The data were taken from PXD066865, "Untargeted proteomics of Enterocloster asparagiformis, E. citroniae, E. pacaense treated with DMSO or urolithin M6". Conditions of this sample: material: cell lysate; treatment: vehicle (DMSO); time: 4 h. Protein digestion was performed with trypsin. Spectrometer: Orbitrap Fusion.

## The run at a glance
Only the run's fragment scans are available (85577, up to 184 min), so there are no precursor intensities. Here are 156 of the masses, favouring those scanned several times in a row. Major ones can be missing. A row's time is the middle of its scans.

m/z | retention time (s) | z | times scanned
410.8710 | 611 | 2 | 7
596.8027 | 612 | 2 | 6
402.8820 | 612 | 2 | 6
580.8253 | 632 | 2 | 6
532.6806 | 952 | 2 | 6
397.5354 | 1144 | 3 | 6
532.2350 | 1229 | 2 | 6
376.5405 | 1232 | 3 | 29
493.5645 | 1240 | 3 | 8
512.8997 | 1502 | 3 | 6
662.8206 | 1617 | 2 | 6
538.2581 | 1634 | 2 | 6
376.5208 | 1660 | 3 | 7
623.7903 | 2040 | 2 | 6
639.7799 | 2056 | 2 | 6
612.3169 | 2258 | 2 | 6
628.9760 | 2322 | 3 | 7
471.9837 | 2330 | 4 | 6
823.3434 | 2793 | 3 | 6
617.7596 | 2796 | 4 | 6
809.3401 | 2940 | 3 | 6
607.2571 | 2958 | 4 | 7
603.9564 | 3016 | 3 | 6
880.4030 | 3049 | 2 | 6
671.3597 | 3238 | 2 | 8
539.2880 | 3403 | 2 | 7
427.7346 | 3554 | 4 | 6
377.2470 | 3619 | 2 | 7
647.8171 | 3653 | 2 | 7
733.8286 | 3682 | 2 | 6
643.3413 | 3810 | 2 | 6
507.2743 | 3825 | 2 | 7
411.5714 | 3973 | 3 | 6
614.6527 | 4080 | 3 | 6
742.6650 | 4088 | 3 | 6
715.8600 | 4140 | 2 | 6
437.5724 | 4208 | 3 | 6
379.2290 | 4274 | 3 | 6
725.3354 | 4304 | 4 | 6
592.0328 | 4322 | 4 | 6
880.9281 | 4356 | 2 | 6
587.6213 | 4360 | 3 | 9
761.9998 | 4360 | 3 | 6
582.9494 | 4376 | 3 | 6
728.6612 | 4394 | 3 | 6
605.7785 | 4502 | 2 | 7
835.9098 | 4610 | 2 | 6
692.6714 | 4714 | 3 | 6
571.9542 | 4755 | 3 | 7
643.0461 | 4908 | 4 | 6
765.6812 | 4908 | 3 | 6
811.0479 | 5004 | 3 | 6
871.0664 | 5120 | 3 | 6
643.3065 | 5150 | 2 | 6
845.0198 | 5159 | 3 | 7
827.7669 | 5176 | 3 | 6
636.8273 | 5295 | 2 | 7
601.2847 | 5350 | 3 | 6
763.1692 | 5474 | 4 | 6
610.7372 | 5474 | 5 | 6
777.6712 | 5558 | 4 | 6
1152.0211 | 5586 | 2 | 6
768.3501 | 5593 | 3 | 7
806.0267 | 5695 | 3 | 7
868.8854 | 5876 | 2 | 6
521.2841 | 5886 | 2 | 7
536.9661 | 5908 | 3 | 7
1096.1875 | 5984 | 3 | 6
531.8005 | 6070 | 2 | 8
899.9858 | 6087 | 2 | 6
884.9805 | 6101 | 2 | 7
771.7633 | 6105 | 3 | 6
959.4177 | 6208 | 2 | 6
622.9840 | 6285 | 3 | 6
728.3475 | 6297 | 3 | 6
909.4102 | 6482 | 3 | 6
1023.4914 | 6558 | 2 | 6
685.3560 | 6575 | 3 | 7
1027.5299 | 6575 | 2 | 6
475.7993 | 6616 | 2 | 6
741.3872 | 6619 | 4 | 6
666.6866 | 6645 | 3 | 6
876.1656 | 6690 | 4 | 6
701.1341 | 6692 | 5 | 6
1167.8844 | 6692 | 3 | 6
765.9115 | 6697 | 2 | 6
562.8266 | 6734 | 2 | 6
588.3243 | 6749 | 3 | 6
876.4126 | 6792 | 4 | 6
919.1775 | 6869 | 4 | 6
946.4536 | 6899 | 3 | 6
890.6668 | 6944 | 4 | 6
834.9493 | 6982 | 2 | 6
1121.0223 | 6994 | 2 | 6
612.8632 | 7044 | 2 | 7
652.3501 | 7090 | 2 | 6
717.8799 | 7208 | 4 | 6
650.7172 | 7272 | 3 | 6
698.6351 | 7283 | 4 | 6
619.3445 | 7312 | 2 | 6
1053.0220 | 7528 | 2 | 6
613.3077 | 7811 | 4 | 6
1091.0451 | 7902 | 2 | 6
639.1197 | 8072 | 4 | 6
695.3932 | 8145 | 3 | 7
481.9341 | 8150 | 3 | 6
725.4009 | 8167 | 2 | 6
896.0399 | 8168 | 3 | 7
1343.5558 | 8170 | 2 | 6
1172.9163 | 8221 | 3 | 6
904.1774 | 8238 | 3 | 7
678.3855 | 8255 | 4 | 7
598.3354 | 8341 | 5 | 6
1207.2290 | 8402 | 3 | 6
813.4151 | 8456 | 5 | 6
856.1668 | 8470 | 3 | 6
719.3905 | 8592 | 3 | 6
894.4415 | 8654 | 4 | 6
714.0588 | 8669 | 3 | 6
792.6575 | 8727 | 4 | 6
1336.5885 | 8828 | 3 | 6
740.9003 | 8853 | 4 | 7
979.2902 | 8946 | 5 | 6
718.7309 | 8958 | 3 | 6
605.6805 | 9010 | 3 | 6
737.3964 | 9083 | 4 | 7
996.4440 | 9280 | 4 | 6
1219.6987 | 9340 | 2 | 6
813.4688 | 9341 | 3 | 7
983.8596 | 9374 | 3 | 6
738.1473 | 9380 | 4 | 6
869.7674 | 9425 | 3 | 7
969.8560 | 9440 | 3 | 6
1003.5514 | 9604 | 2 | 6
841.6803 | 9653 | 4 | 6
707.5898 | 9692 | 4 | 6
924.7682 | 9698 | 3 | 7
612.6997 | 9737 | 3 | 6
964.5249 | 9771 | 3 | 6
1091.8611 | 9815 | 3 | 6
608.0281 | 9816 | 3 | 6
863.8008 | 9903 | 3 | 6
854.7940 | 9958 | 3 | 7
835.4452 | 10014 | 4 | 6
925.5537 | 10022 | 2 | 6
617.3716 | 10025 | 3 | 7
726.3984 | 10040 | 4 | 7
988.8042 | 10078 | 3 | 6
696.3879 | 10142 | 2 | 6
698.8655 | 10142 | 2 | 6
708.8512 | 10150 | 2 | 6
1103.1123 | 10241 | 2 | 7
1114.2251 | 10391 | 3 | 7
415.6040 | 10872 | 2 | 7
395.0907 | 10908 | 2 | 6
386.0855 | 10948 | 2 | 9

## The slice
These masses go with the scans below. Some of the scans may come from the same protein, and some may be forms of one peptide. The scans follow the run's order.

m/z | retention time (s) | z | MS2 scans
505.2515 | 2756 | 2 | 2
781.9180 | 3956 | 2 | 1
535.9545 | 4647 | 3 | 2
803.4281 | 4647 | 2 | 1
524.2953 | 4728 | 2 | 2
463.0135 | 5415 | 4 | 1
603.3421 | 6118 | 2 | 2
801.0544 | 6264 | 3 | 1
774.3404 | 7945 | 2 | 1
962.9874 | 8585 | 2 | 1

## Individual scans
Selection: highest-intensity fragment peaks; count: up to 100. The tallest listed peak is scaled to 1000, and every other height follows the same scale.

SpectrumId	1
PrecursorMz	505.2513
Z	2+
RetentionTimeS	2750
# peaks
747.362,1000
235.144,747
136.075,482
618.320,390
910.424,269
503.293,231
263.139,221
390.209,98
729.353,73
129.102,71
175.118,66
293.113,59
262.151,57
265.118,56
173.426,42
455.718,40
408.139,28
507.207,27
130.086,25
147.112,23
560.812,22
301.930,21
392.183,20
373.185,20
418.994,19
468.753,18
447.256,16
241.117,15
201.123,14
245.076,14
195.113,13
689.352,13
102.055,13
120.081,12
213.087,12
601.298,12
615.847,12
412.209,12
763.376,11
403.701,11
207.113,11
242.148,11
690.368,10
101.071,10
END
Putative IDs: {"VYEDIQSR": "firm"}
Protein: ABC transporter substrate-binding protein (WMQ36_14435, A0ABV1D6Z7, Enterocloster hominis)
Fragment ions: imm. Q at 101.071, imm. E at 102.055, imm. Y at 136.075, y1 at 175.118, a2 at 235.144, IQ internal at 242.148, ED internal at 245.076, y2 at 262.151, b2 at 263.139, YE-CO internal at 265.118, YE internal at 293.113, y3-NH3 at 373.185, y3 at 390.209, b3 at 392.183, YED internal at 408.139, y7++ at 455.718, y4 at 503.293, b4 at 507.207, y5-NH3 at 601.298, y5 at 618.320, y6-H2O at 729.353, y6 at 747.362, y7 at 910.424

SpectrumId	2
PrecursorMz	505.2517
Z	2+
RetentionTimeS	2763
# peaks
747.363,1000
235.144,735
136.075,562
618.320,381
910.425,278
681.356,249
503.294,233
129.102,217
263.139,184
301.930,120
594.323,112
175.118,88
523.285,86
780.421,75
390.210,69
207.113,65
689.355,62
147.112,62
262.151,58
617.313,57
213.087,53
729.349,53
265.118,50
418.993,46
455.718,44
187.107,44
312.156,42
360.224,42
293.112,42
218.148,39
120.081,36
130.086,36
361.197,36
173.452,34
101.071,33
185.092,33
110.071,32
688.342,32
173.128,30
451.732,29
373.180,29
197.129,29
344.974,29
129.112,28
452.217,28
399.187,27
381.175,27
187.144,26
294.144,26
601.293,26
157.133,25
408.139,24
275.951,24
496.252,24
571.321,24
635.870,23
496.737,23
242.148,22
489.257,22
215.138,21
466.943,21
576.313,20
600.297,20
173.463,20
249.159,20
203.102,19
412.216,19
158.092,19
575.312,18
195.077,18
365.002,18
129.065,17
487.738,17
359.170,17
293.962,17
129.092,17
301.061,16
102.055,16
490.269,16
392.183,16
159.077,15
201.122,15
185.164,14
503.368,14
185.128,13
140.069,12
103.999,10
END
Same precursor as scan 1 and at about the same time. Recurring here: scan 1's y1, y2, y3, y4, y5, y6, y7 and y7++.
Putative IDs: {"VYEDIQSR": "firm"}
Protein: ABC transporter substrate-binding protein (WMQ36_14435, A0ABV1D6Z7, Enterocloster hominis)
Fragment ions: imm. Q at 101.071, imm. E at 102.055, imm. R at 129.112, imm. Y at 136.075, y1-NH3 at 158.092, y1 at 175.118, a2 at 235.144, IQ internal at 242.148, y2 at 262.151, b2 at 263.139, YE-CO internal at 265.118, YE internal at 293.112, y3-NH3 at 373.180, y3 at 390.210, b3 at 392.183, YED internal at 408.139, y7++ at 455.718, precursor-NH3++ at 496.737, y4 at 503.294, y5-NH3 at 601.293, y5 at 618.320, y6-H2O at 729.349, y6 at 747.363, y7 at 910.425
Probable co-eluting peptide: ETVSAYAAAK, charge 2, m/z 505.76; its peaks: y1 at 147.112, y2 at 218.148, y4 at 360.224, y5 at 523.285, y6 at 594.323, y7 at 681.356, y8 at 780.421

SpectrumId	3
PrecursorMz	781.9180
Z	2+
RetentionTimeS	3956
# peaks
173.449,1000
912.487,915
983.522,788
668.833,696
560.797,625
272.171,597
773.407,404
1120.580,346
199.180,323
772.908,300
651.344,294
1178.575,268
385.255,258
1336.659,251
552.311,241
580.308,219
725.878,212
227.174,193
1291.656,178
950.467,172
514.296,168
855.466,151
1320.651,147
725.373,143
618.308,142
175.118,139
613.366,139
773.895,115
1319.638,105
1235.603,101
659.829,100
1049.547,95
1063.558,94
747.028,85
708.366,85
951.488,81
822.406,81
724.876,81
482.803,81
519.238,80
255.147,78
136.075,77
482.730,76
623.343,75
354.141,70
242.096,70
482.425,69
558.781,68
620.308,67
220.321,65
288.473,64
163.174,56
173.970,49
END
Putative IDs: {"IITDHAGNQVEIPR": "firm"}
Protein: ABC transporter substrate-binding protein (WMQ36_14435, A0ABV1D6Z7, Enterocloster hominis)
Fragment ions: y1 at 175.118, a2 at 199.180, b2 at 227.174, y2-NH3 at 255.147, y2 at 272.171, TDH internal at 354.141, y3 at 385.255, y4 at 514.296, a5 at 552.311, y10++ at 560.797, b5 at 580.308, y5 at 613.366, y11++ at 618.308, b6 at 651.344, y12-H2O++ at 659.829, y12++ at 668.833, b7 at 708.366, y13++ at 725.373, y13++ M+1 at 725.878, precursor-H2O++ at 772.908, precursor-NH3++ at 773.407, b8 at 822.406, y7 at 855.466, y8 at 912.487, b9 at 950.467, y9 at 983.522, y10 at 1120.580, b11 at 1178.575, y11 at 1235.603, b12 at 1291.656, y12-NH3 at 1319.638, y12-NH3 M+1 at 1320.651, y12 at 1336.659

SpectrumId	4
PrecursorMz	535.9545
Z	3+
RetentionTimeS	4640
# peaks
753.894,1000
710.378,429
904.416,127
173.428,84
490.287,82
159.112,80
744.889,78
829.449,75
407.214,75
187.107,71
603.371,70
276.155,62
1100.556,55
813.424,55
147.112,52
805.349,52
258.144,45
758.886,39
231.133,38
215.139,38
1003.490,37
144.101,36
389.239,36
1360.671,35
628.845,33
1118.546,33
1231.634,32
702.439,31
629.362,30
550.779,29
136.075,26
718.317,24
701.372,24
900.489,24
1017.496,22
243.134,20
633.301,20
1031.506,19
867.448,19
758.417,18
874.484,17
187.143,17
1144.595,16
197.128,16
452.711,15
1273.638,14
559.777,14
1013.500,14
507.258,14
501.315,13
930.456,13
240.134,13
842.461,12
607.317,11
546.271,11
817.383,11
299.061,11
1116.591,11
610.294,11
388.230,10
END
Putative IDs: {"VSYRPEGDVLTIEK": "firm"}
Protein: Thiamine-binding protein (ABID13_002638, A0A3E2VE75, Enterocloster citroniae)
Fragment ions: imm. Y at 136.075, y1 at 147.112, a2 at 159.112, b2 at 187.107, LT-CO internal at 187.143, LT-H2O internal at 197.128, LT internal at 215.139, IE internal at 243.134, y2-H2O at 258.144, y2 at 276.155, y3 at 389.239, b8++ at 452.711, y4 at 490.287, y5 at 603.371, y11++ at 628.845, y12-H2O++ at 701.372, y6 at 702.439, y12++ at 710.378, y13-H2O++ at 744.889, y13++ at 753.894, y8 at 874.484, b8 at 904.416, b9 at 1003.490

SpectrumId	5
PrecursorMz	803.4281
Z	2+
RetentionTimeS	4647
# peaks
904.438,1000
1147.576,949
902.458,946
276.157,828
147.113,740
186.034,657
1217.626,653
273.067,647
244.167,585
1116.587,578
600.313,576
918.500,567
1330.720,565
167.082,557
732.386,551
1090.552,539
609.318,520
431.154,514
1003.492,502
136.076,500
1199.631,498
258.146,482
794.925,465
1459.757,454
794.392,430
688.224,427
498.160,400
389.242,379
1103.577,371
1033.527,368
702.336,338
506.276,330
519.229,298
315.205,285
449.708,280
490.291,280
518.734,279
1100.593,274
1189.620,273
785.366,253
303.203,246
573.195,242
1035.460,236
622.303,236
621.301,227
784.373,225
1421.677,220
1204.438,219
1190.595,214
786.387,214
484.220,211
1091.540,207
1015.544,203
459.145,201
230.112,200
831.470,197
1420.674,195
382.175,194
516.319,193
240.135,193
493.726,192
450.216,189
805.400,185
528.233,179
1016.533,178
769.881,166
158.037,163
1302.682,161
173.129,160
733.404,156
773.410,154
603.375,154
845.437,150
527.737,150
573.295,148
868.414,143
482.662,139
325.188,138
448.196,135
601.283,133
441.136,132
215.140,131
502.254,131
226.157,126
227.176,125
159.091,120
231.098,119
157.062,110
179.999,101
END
The same neutral mass as scan 4, at another charge and at about the same time. Recurring here: scan 4's b9, y1, y2, y3, y4 and y5.
Putative IDs: {"VSYRPEGDVLTIEK": "good"}
Protein: Thiamine-binding protein (ABID13_002638, A0A3E2VE75, Enterocloster citroniae)
Fragment ions: imm. Y at 136.076, y1 at 147.113, y2-H2O at 258.146, y2 at 276.157, y3 at 389.242, y4 at 490.291, b9++ at 502.254, b4 at 506.276, b11-H2O++ at 600.313, y5 at 603.375, b11++ at 609.318, precursor-NH3++ at 794.925, b9 at 1003.492, y10 at 1100.593, b10 at 1116.587, b11 at 1217.626, b12 at 1330.720, b13 at 1459.757

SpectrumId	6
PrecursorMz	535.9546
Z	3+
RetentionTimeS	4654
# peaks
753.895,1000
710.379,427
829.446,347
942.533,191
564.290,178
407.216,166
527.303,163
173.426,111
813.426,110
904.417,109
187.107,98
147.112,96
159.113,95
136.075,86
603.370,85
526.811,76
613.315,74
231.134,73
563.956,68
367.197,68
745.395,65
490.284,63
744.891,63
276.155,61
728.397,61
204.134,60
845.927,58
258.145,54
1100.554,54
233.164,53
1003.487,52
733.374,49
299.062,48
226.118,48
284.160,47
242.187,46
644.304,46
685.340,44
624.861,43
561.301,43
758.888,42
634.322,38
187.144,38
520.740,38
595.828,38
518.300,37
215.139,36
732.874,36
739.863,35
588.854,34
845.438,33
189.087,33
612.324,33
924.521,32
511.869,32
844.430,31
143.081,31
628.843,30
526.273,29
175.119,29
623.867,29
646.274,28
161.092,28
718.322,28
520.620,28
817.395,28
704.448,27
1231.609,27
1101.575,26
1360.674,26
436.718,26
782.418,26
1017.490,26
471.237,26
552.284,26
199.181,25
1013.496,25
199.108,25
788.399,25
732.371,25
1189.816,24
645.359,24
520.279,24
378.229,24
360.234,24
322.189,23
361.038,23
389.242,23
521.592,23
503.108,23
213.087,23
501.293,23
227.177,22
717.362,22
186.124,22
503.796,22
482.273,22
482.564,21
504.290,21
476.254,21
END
The same precursor as scan 4 and at about the same time. The peaks in common include scan 4's y1, y2, y3, y4, y5, y11++, y12++ and y13++.
Putative IDs: {"VSYRPEGDVLTIEK": "firm"}
Protein: Thiamine-binding protein (ABID13_002638, A0A3E2VE75, Enterocloster citroniae)
Fragment ions: imm. Y at 136.075, y1 at 147.112, a2 at 159.113, b2 at 187.107, y2-H2O at 258.145, y2 at 276.155, y3 at 389.242, y4 at 490.284, y5 at 603.370, y11++ at 628.843, y12++ at 710.379, b6 at 732.371, y13-H2O++ at 744.891, y13-H2O++ M+1 at 745.395, y13++ at 753.895, b8 at 904.417, b9 at 1003.487

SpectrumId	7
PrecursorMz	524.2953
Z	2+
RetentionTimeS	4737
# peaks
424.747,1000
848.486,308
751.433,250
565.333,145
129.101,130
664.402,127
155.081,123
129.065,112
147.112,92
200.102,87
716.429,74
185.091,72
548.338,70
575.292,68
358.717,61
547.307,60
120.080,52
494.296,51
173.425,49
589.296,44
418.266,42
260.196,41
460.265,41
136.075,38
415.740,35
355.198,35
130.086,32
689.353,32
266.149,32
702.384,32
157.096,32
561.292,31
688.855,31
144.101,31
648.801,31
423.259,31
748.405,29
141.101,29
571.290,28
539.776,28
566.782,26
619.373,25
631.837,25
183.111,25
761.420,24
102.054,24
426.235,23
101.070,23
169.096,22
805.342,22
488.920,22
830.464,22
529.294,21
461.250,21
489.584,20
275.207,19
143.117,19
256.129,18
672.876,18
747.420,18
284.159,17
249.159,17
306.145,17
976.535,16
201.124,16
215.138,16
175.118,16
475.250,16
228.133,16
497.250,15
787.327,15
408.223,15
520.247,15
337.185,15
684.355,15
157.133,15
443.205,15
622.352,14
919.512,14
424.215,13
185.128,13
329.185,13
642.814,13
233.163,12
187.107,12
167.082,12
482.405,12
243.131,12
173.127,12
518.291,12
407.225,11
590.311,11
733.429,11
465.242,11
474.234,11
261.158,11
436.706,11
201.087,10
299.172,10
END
Putative IDs: {"AGAPSVAAYIK": "firm"}
Protein: Thiamine-binding protein (ABID13_002638, A0A3E2VE75, Enterocloster citroniae)
Fragment ions: a2 at 101.070, b2 at 129.065, y1-H2O at 129.101, y1-NH3 at 130.086, imm. Y at 136.075, AP-CO internal at 141.101, y1 at 147.112, PS-CO internal at 157.096, PS-H2O internal at 167.082, AP internal at 169.096, PS internal at 185.091, SV internal at 187.107, b3 at 200.102, APS internal at 256.129, y2 at 260.196, PSV-H2O internal at 266.149, PSV internal at 284.159, AAY internal at 306.145, APSV internal at 355.198, y8-H2O++ at 415.740, y3 at 423.259, y8++ at 424.747, PSVAA internal at 426.235, y9++ at 460.265, b6-H2O at 465.242, y4 at 494.296, y5 at 565.333, PSVAAY internal at 589.296, y6 at 664.402, y7-H2O at 733.429, y7 at 751.433, y8 at 848.486, y10 at 976.535

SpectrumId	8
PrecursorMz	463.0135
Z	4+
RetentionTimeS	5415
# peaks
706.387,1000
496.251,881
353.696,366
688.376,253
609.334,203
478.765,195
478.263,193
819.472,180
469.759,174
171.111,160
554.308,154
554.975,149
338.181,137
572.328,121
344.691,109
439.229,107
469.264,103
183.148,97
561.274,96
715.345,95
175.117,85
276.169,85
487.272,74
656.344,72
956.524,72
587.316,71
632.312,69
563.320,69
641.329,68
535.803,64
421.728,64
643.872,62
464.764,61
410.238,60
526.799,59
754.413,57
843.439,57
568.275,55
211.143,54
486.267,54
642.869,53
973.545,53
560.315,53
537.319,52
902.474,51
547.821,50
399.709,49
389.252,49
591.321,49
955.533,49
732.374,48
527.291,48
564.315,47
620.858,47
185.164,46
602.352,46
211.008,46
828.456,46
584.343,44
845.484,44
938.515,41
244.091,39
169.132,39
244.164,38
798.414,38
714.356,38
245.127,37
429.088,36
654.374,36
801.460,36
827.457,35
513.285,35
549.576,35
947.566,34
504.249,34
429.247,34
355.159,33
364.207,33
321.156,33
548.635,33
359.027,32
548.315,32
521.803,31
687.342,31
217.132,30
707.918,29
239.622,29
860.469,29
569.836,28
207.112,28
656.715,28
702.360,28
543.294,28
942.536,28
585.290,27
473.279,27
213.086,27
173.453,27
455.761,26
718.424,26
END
Putative IDs: {"AVQDKNVFKLPLGTYR": "firm"}
Protein: ABC transporter substrate-binding protein (WMQ36_14435, A0ABV1D6Z7, Enterocloster hominis)
Fragment ions: b2 at 171.111, y1 at 175.117, LP-CO internal at 183.148, LP internal at 211.143, y4-H2O++ at 239.622, QD internal at 244.091, FK internal at 276.169, y2-NH3 at 321.156, y2 at 338.181, y6-H2O++ at 344.691, y6++ at 353.696, FKL internal at 389.252, y7++ at 410.238, y3 at 439.229, y4 at 496.251, y9++ at 547.821, y14+++ at 560.315, b10-H2O++ at 563.320, b10++ at 572.328, y5-H2O at 591.321, y5 at 609.334, b11++ at 620.858, y11++ at 654.374, y6-H2O at 688.376, y6 at 706.387, y12++ at 718.424, y7-H2O at 801.460, y7 at 819.472, b8 at 902.474, y8 at 947.566

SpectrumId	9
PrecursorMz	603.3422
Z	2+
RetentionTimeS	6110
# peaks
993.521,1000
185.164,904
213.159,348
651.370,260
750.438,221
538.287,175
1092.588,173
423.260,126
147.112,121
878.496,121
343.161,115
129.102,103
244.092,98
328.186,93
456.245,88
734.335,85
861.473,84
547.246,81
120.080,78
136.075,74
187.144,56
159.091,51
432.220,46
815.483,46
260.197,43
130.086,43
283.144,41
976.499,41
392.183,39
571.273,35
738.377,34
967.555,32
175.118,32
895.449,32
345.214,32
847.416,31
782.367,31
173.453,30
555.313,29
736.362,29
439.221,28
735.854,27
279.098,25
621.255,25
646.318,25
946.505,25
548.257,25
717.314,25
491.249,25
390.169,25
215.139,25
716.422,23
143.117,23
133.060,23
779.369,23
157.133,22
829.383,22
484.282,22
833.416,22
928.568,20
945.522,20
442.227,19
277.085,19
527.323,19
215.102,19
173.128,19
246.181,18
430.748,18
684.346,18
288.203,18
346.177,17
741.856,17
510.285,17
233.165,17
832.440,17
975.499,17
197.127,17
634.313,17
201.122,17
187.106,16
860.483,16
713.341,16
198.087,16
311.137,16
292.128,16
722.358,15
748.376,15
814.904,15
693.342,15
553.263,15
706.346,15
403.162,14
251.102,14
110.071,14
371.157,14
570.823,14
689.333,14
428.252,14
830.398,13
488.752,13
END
Putative IDs: {"IVDQVIDYIK": "firm"}
Protein: Thiamine-binding protein (ABID13_002638, A0A3E2VE75, Enterocloster citroniae)
Fragment ions: y1-H2O at 129.102, y1-NH3 at 130.086, imm. Y at 136.075, y1 at 147.112, a2 at 185.164, VD-CO internal at 187.106, b2 at 213.159, VD internal at 215.102, DQ internal at 244.092, DY-CO internal at 251.102, y2 at 260.197, DY internal at 279.098, b3 at 328.186, VDQ internal at 343.161, IDY internal at 392.183, y3 at 423.260, a4 at 428.252, y7-H2O++ at 430.748, b4-NH3 at 439.221, VDQV internal at 442.227, b4 at 456.245, y8-NH3++ at 488.752, VIDY internal at 491.249, y4 at 538.287, b5 at 555.313, y5 at 651.370, y6 at 750.438, y7-H2O at 860.483, y7-NH3 at 861.473, y7 at 878.496, y8-NH3 at 976.499, y8 at 993.521, y9 at 1092.588

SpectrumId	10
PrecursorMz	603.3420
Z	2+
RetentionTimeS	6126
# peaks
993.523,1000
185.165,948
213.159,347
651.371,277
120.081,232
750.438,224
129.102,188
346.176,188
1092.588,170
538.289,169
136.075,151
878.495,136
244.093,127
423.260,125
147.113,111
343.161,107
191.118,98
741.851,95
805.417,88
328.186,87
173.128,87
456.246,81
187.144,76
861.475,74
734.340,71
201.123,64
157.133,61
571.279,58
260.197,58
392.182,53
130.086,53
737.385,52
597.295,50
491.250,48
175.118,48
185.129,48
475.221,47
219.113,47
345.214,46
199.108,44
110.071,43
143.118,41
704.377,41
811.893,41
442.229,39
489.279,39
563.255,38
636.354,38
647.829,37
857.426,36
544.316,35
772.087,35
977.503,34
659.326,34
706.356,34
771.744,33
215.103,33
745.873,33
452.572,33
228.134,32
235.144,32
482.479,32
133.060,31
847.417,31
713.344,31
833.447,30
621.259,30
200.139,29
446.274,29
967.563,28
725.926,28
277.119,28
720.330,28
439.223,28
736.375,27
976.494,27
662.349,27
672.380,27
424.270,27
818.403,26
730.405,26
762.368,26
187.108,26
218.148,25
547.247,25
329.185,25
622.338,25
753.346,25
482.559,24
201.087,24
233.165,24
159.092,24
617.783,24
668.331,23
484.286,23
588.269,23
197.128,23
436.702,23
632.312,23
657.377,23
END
The same precursor as scan 9 and at about the same time. The peaks in common include that scan's y2, y3, y4, y5, y6, y7, y8 and y9.
Putative IDs: {"IVDQVIDYIK": "firm"}
Protein: Thiamine-binding protein (ABID13_002638, A0A3E2VE75, Enterocloster citroniae)
Fragment ions: y1-H2O at 129.102, y1-NH3 at 130.086, imm. Y at 136.075, y1 at 147.113, a2 at 185.165, VD-CO internal at 187.108, QV-CO internal at 200.139, b2 at 213.159, VD internal at 215.103, QV internal at 228.134, DQ internal at 244.093, y2 at 260.197, b3 at 328.186, VDQ internal at 343.161, IDY internal at 392.182, y3 at 423.260, b4-NH3 at 439.223, VDQV internal at 442.229, b4 at 456.246, VIDY internal at 491.250, y4 at 538.289, y5 at 651.371, y6 at 750.438, y7-NH3 at 861.475, y7 at 878.495, y8-NH3 at 976.494, y8 at 993.523, y9 at 1092.588

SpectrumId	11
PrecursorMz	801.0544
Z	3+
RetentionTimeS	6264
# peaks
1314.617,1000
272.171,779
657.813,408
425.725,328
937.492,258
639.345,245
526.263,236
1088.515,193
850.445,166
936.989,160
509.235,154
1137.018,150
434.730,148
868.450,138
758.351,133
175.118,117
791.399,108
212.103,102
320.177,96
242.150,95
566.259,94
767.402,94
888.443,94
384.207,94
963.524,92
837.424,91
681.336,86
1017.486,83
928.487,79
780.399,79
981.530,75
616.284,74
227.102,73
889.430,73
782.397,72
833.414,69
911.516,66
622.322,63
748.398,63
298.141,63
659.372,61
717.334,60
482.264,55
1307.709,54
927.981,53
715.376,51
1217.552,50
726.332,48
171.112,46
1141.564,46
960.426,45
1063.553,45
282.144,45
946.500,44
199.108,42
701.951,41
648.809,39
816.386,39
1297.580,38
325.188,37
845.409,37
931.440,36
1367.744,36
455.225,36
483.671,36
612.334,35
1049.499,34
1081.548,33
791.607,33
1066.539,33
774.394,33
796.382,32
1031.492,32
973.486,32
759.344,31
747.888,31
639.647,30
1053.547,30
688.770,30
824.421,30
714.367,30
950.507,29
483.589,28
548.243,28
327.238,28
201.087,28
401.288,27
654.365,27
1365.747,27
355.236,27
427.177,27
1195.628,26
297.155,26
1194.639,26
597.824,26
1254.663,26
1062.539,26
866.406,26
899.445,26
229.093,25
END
Putative IDs: {"[Acetyl]-M[Oxidation]NASVAIQTLPEAENDEELIR": "good"}
Protein: Thiamine-binding protein (ABID13_002638, A0A3E2VE75, Enterocloster citroniae)
Fragment ions: y1 at 175.118, PEA internal at 298.141, y3 at 401.288, y11-H2O++ at 648.809, y11++ at 657.813, y5 at 659.372, y6 at 774.394, y7 at 888.443, y8 at 1017.486, y9 at 1088.515, y10 at 1217.552, y11-NH3 at 1297.580, y11 at 1314.617

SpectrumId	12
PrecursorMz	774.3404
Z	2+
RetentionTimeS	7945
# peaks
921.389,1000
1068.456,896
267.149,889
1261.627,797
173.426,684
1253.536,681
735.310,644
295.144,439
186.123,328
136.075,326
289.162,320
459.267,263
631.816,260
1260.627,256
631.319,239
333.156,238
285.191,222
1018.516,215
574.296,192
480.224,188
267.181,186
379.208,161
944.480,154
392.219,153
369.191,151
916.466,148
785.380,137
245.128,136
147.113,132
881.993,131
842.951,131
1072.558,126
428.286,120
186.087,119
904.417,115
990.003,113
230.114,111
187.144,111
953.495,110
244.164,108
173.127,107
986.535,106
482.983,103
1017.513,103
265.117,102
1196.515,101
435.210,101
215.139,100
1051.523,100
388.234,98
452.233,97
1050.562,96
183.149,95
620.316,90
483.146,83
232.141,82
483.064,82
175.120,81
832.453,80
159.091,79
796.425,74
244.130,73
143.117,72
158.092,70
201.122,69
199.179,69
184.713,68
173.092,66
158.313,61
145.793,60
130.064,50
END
Putative IDs: {"FFGQFWC[+58.0055]DAVGGR": "good"}
Protein: ABC transporter substrate-binding protein (WMQ36_14435, A0ABV1D6Z7, Enterocloster hominis)
Fragment ions: y1-NH3 at 158.092, imm. W at 159.091, y1 at 175.120, GQ internal at 186.087, y2 at 232.141, a2 at 267.149, y3 at 289.162, b2 at 295.144, FGQ internal at 333.156, y4 at 388.234, y5 at 459.267, b4 at 480.224, y6 at 574.296, y7 at 735.310, y8 at 921.389, y9 at 1068.456, y10 at 1196.515, y11 at 1253.536

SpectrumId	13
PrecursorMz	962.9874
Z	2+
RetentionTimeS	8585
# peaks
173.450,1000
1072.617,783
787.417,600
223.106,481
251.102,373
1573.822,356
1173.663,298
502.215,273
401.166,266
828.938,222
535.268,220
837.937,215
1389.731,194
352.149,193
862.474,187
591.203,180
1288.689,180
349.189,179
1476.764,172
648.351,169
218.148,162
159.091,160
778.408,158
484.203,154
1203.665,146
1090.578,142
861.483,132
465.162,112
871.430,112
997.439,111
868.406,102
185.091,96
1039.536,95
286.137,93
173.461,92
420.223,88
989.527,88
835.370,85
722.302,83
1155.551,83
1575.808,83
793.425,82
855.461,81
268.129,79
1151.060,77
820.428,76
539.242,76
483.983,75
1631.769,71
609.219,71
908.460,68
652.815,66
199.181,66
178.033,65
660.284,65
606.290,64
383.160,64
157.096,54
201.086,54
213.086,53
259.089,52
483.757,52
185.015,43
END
Putative IDs: {"SYTPSTDTPLTLLWMAK": "firm"}
Protein: ABC transporter substrate-binding protein (WMQ36_14435, A0ABV1D6Z7, Enterocloster hominis)
Fragment ions: PS-CO internal at 157.096, imm. W at 159.091, PS internal at 185.091, y2 at 218.148, a2 at 223.106, b2 at 251.102, TPS-H2O internal at 268.129, TPS internal at 286.137, y3 at 349.189, b3 at 352.149, PSTD internal at 401.166, PSTDT internal at 502.215, y4 at 535.268, y5 at 648.351, y14-H2O++ at 778.408, y14++ at 787.417, y15-H2O++ at 828.938, y15++ at 837.937, y7 at 862.474, y9 at 1072.617, y10 at 1173.663, y11 at 1288.689, y12 at 1389.731, y13 at 1476.764, y14 at 1573.822

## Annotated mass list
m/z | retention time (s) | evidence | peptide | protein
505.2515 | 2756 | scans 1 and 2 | VYEDIQSR | ABC transporter substrate-binding protein (A0ABV1D6Z7)
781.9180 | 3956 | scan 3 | IITDHAGNQVEIPR | ABC transporter substrate-binding protein (A0ABV1D6Z7)
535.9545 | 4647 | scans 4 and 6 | VSYRPEGDVLTIEK | Thiamine-binding protein (A0A3E2VE75)
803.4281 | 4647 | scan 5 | VSYRPEGDVLTIEK | Thiamine-binding protein (A0A3E2VE75)
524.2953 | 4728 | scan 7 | AGAPSVAAYIK | Thiamine-binding protein (A0A3E2VE75)
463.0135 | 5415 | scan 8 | AVQDKNVFKLPLGTYR | ABC transporter substrate-binding protein (A0ABV1D6Z7)
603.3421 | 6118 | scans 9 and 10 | IVDQVIDYIK | Thiamine-binding protein (A0A3E2VE75)
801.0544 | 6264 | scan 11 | [Acetyl]-M[Oxidation]NASVAIQTLPEAENDEELIR | Thiamine-binding protein (A0A3E2VE75)
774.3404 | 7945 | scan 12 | FFGQFWC[+58.0055]DAVGGR | ABC transporter substrate-binding protein (A0ABV1D6Z7)
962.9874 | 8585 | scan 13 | SYTPSTDTPLTLLWMAK | ABC transporter substrate-binding protein (A0ABV1D6Z7)

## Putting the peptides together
- Scans 1, 2, 3, 8, 12 and 13: 5 peptides of ABC transporter substrate-binding protein (WMQ36_14435, A0ABV1D6Z7, Enterocloster hominis). These scans cover residues 108-121, 261-268, 298-310 and 366-398 of its 447 residues.
- Scans 4, 5, 6, 7, 9, 10 and 11: 4 peptides of Thiamine-binding protein (ABID13_002638, A0A3E2VE75, Enterocloster citroniae). These scans cover residues 1-31 and 67-91 of its 98 residues.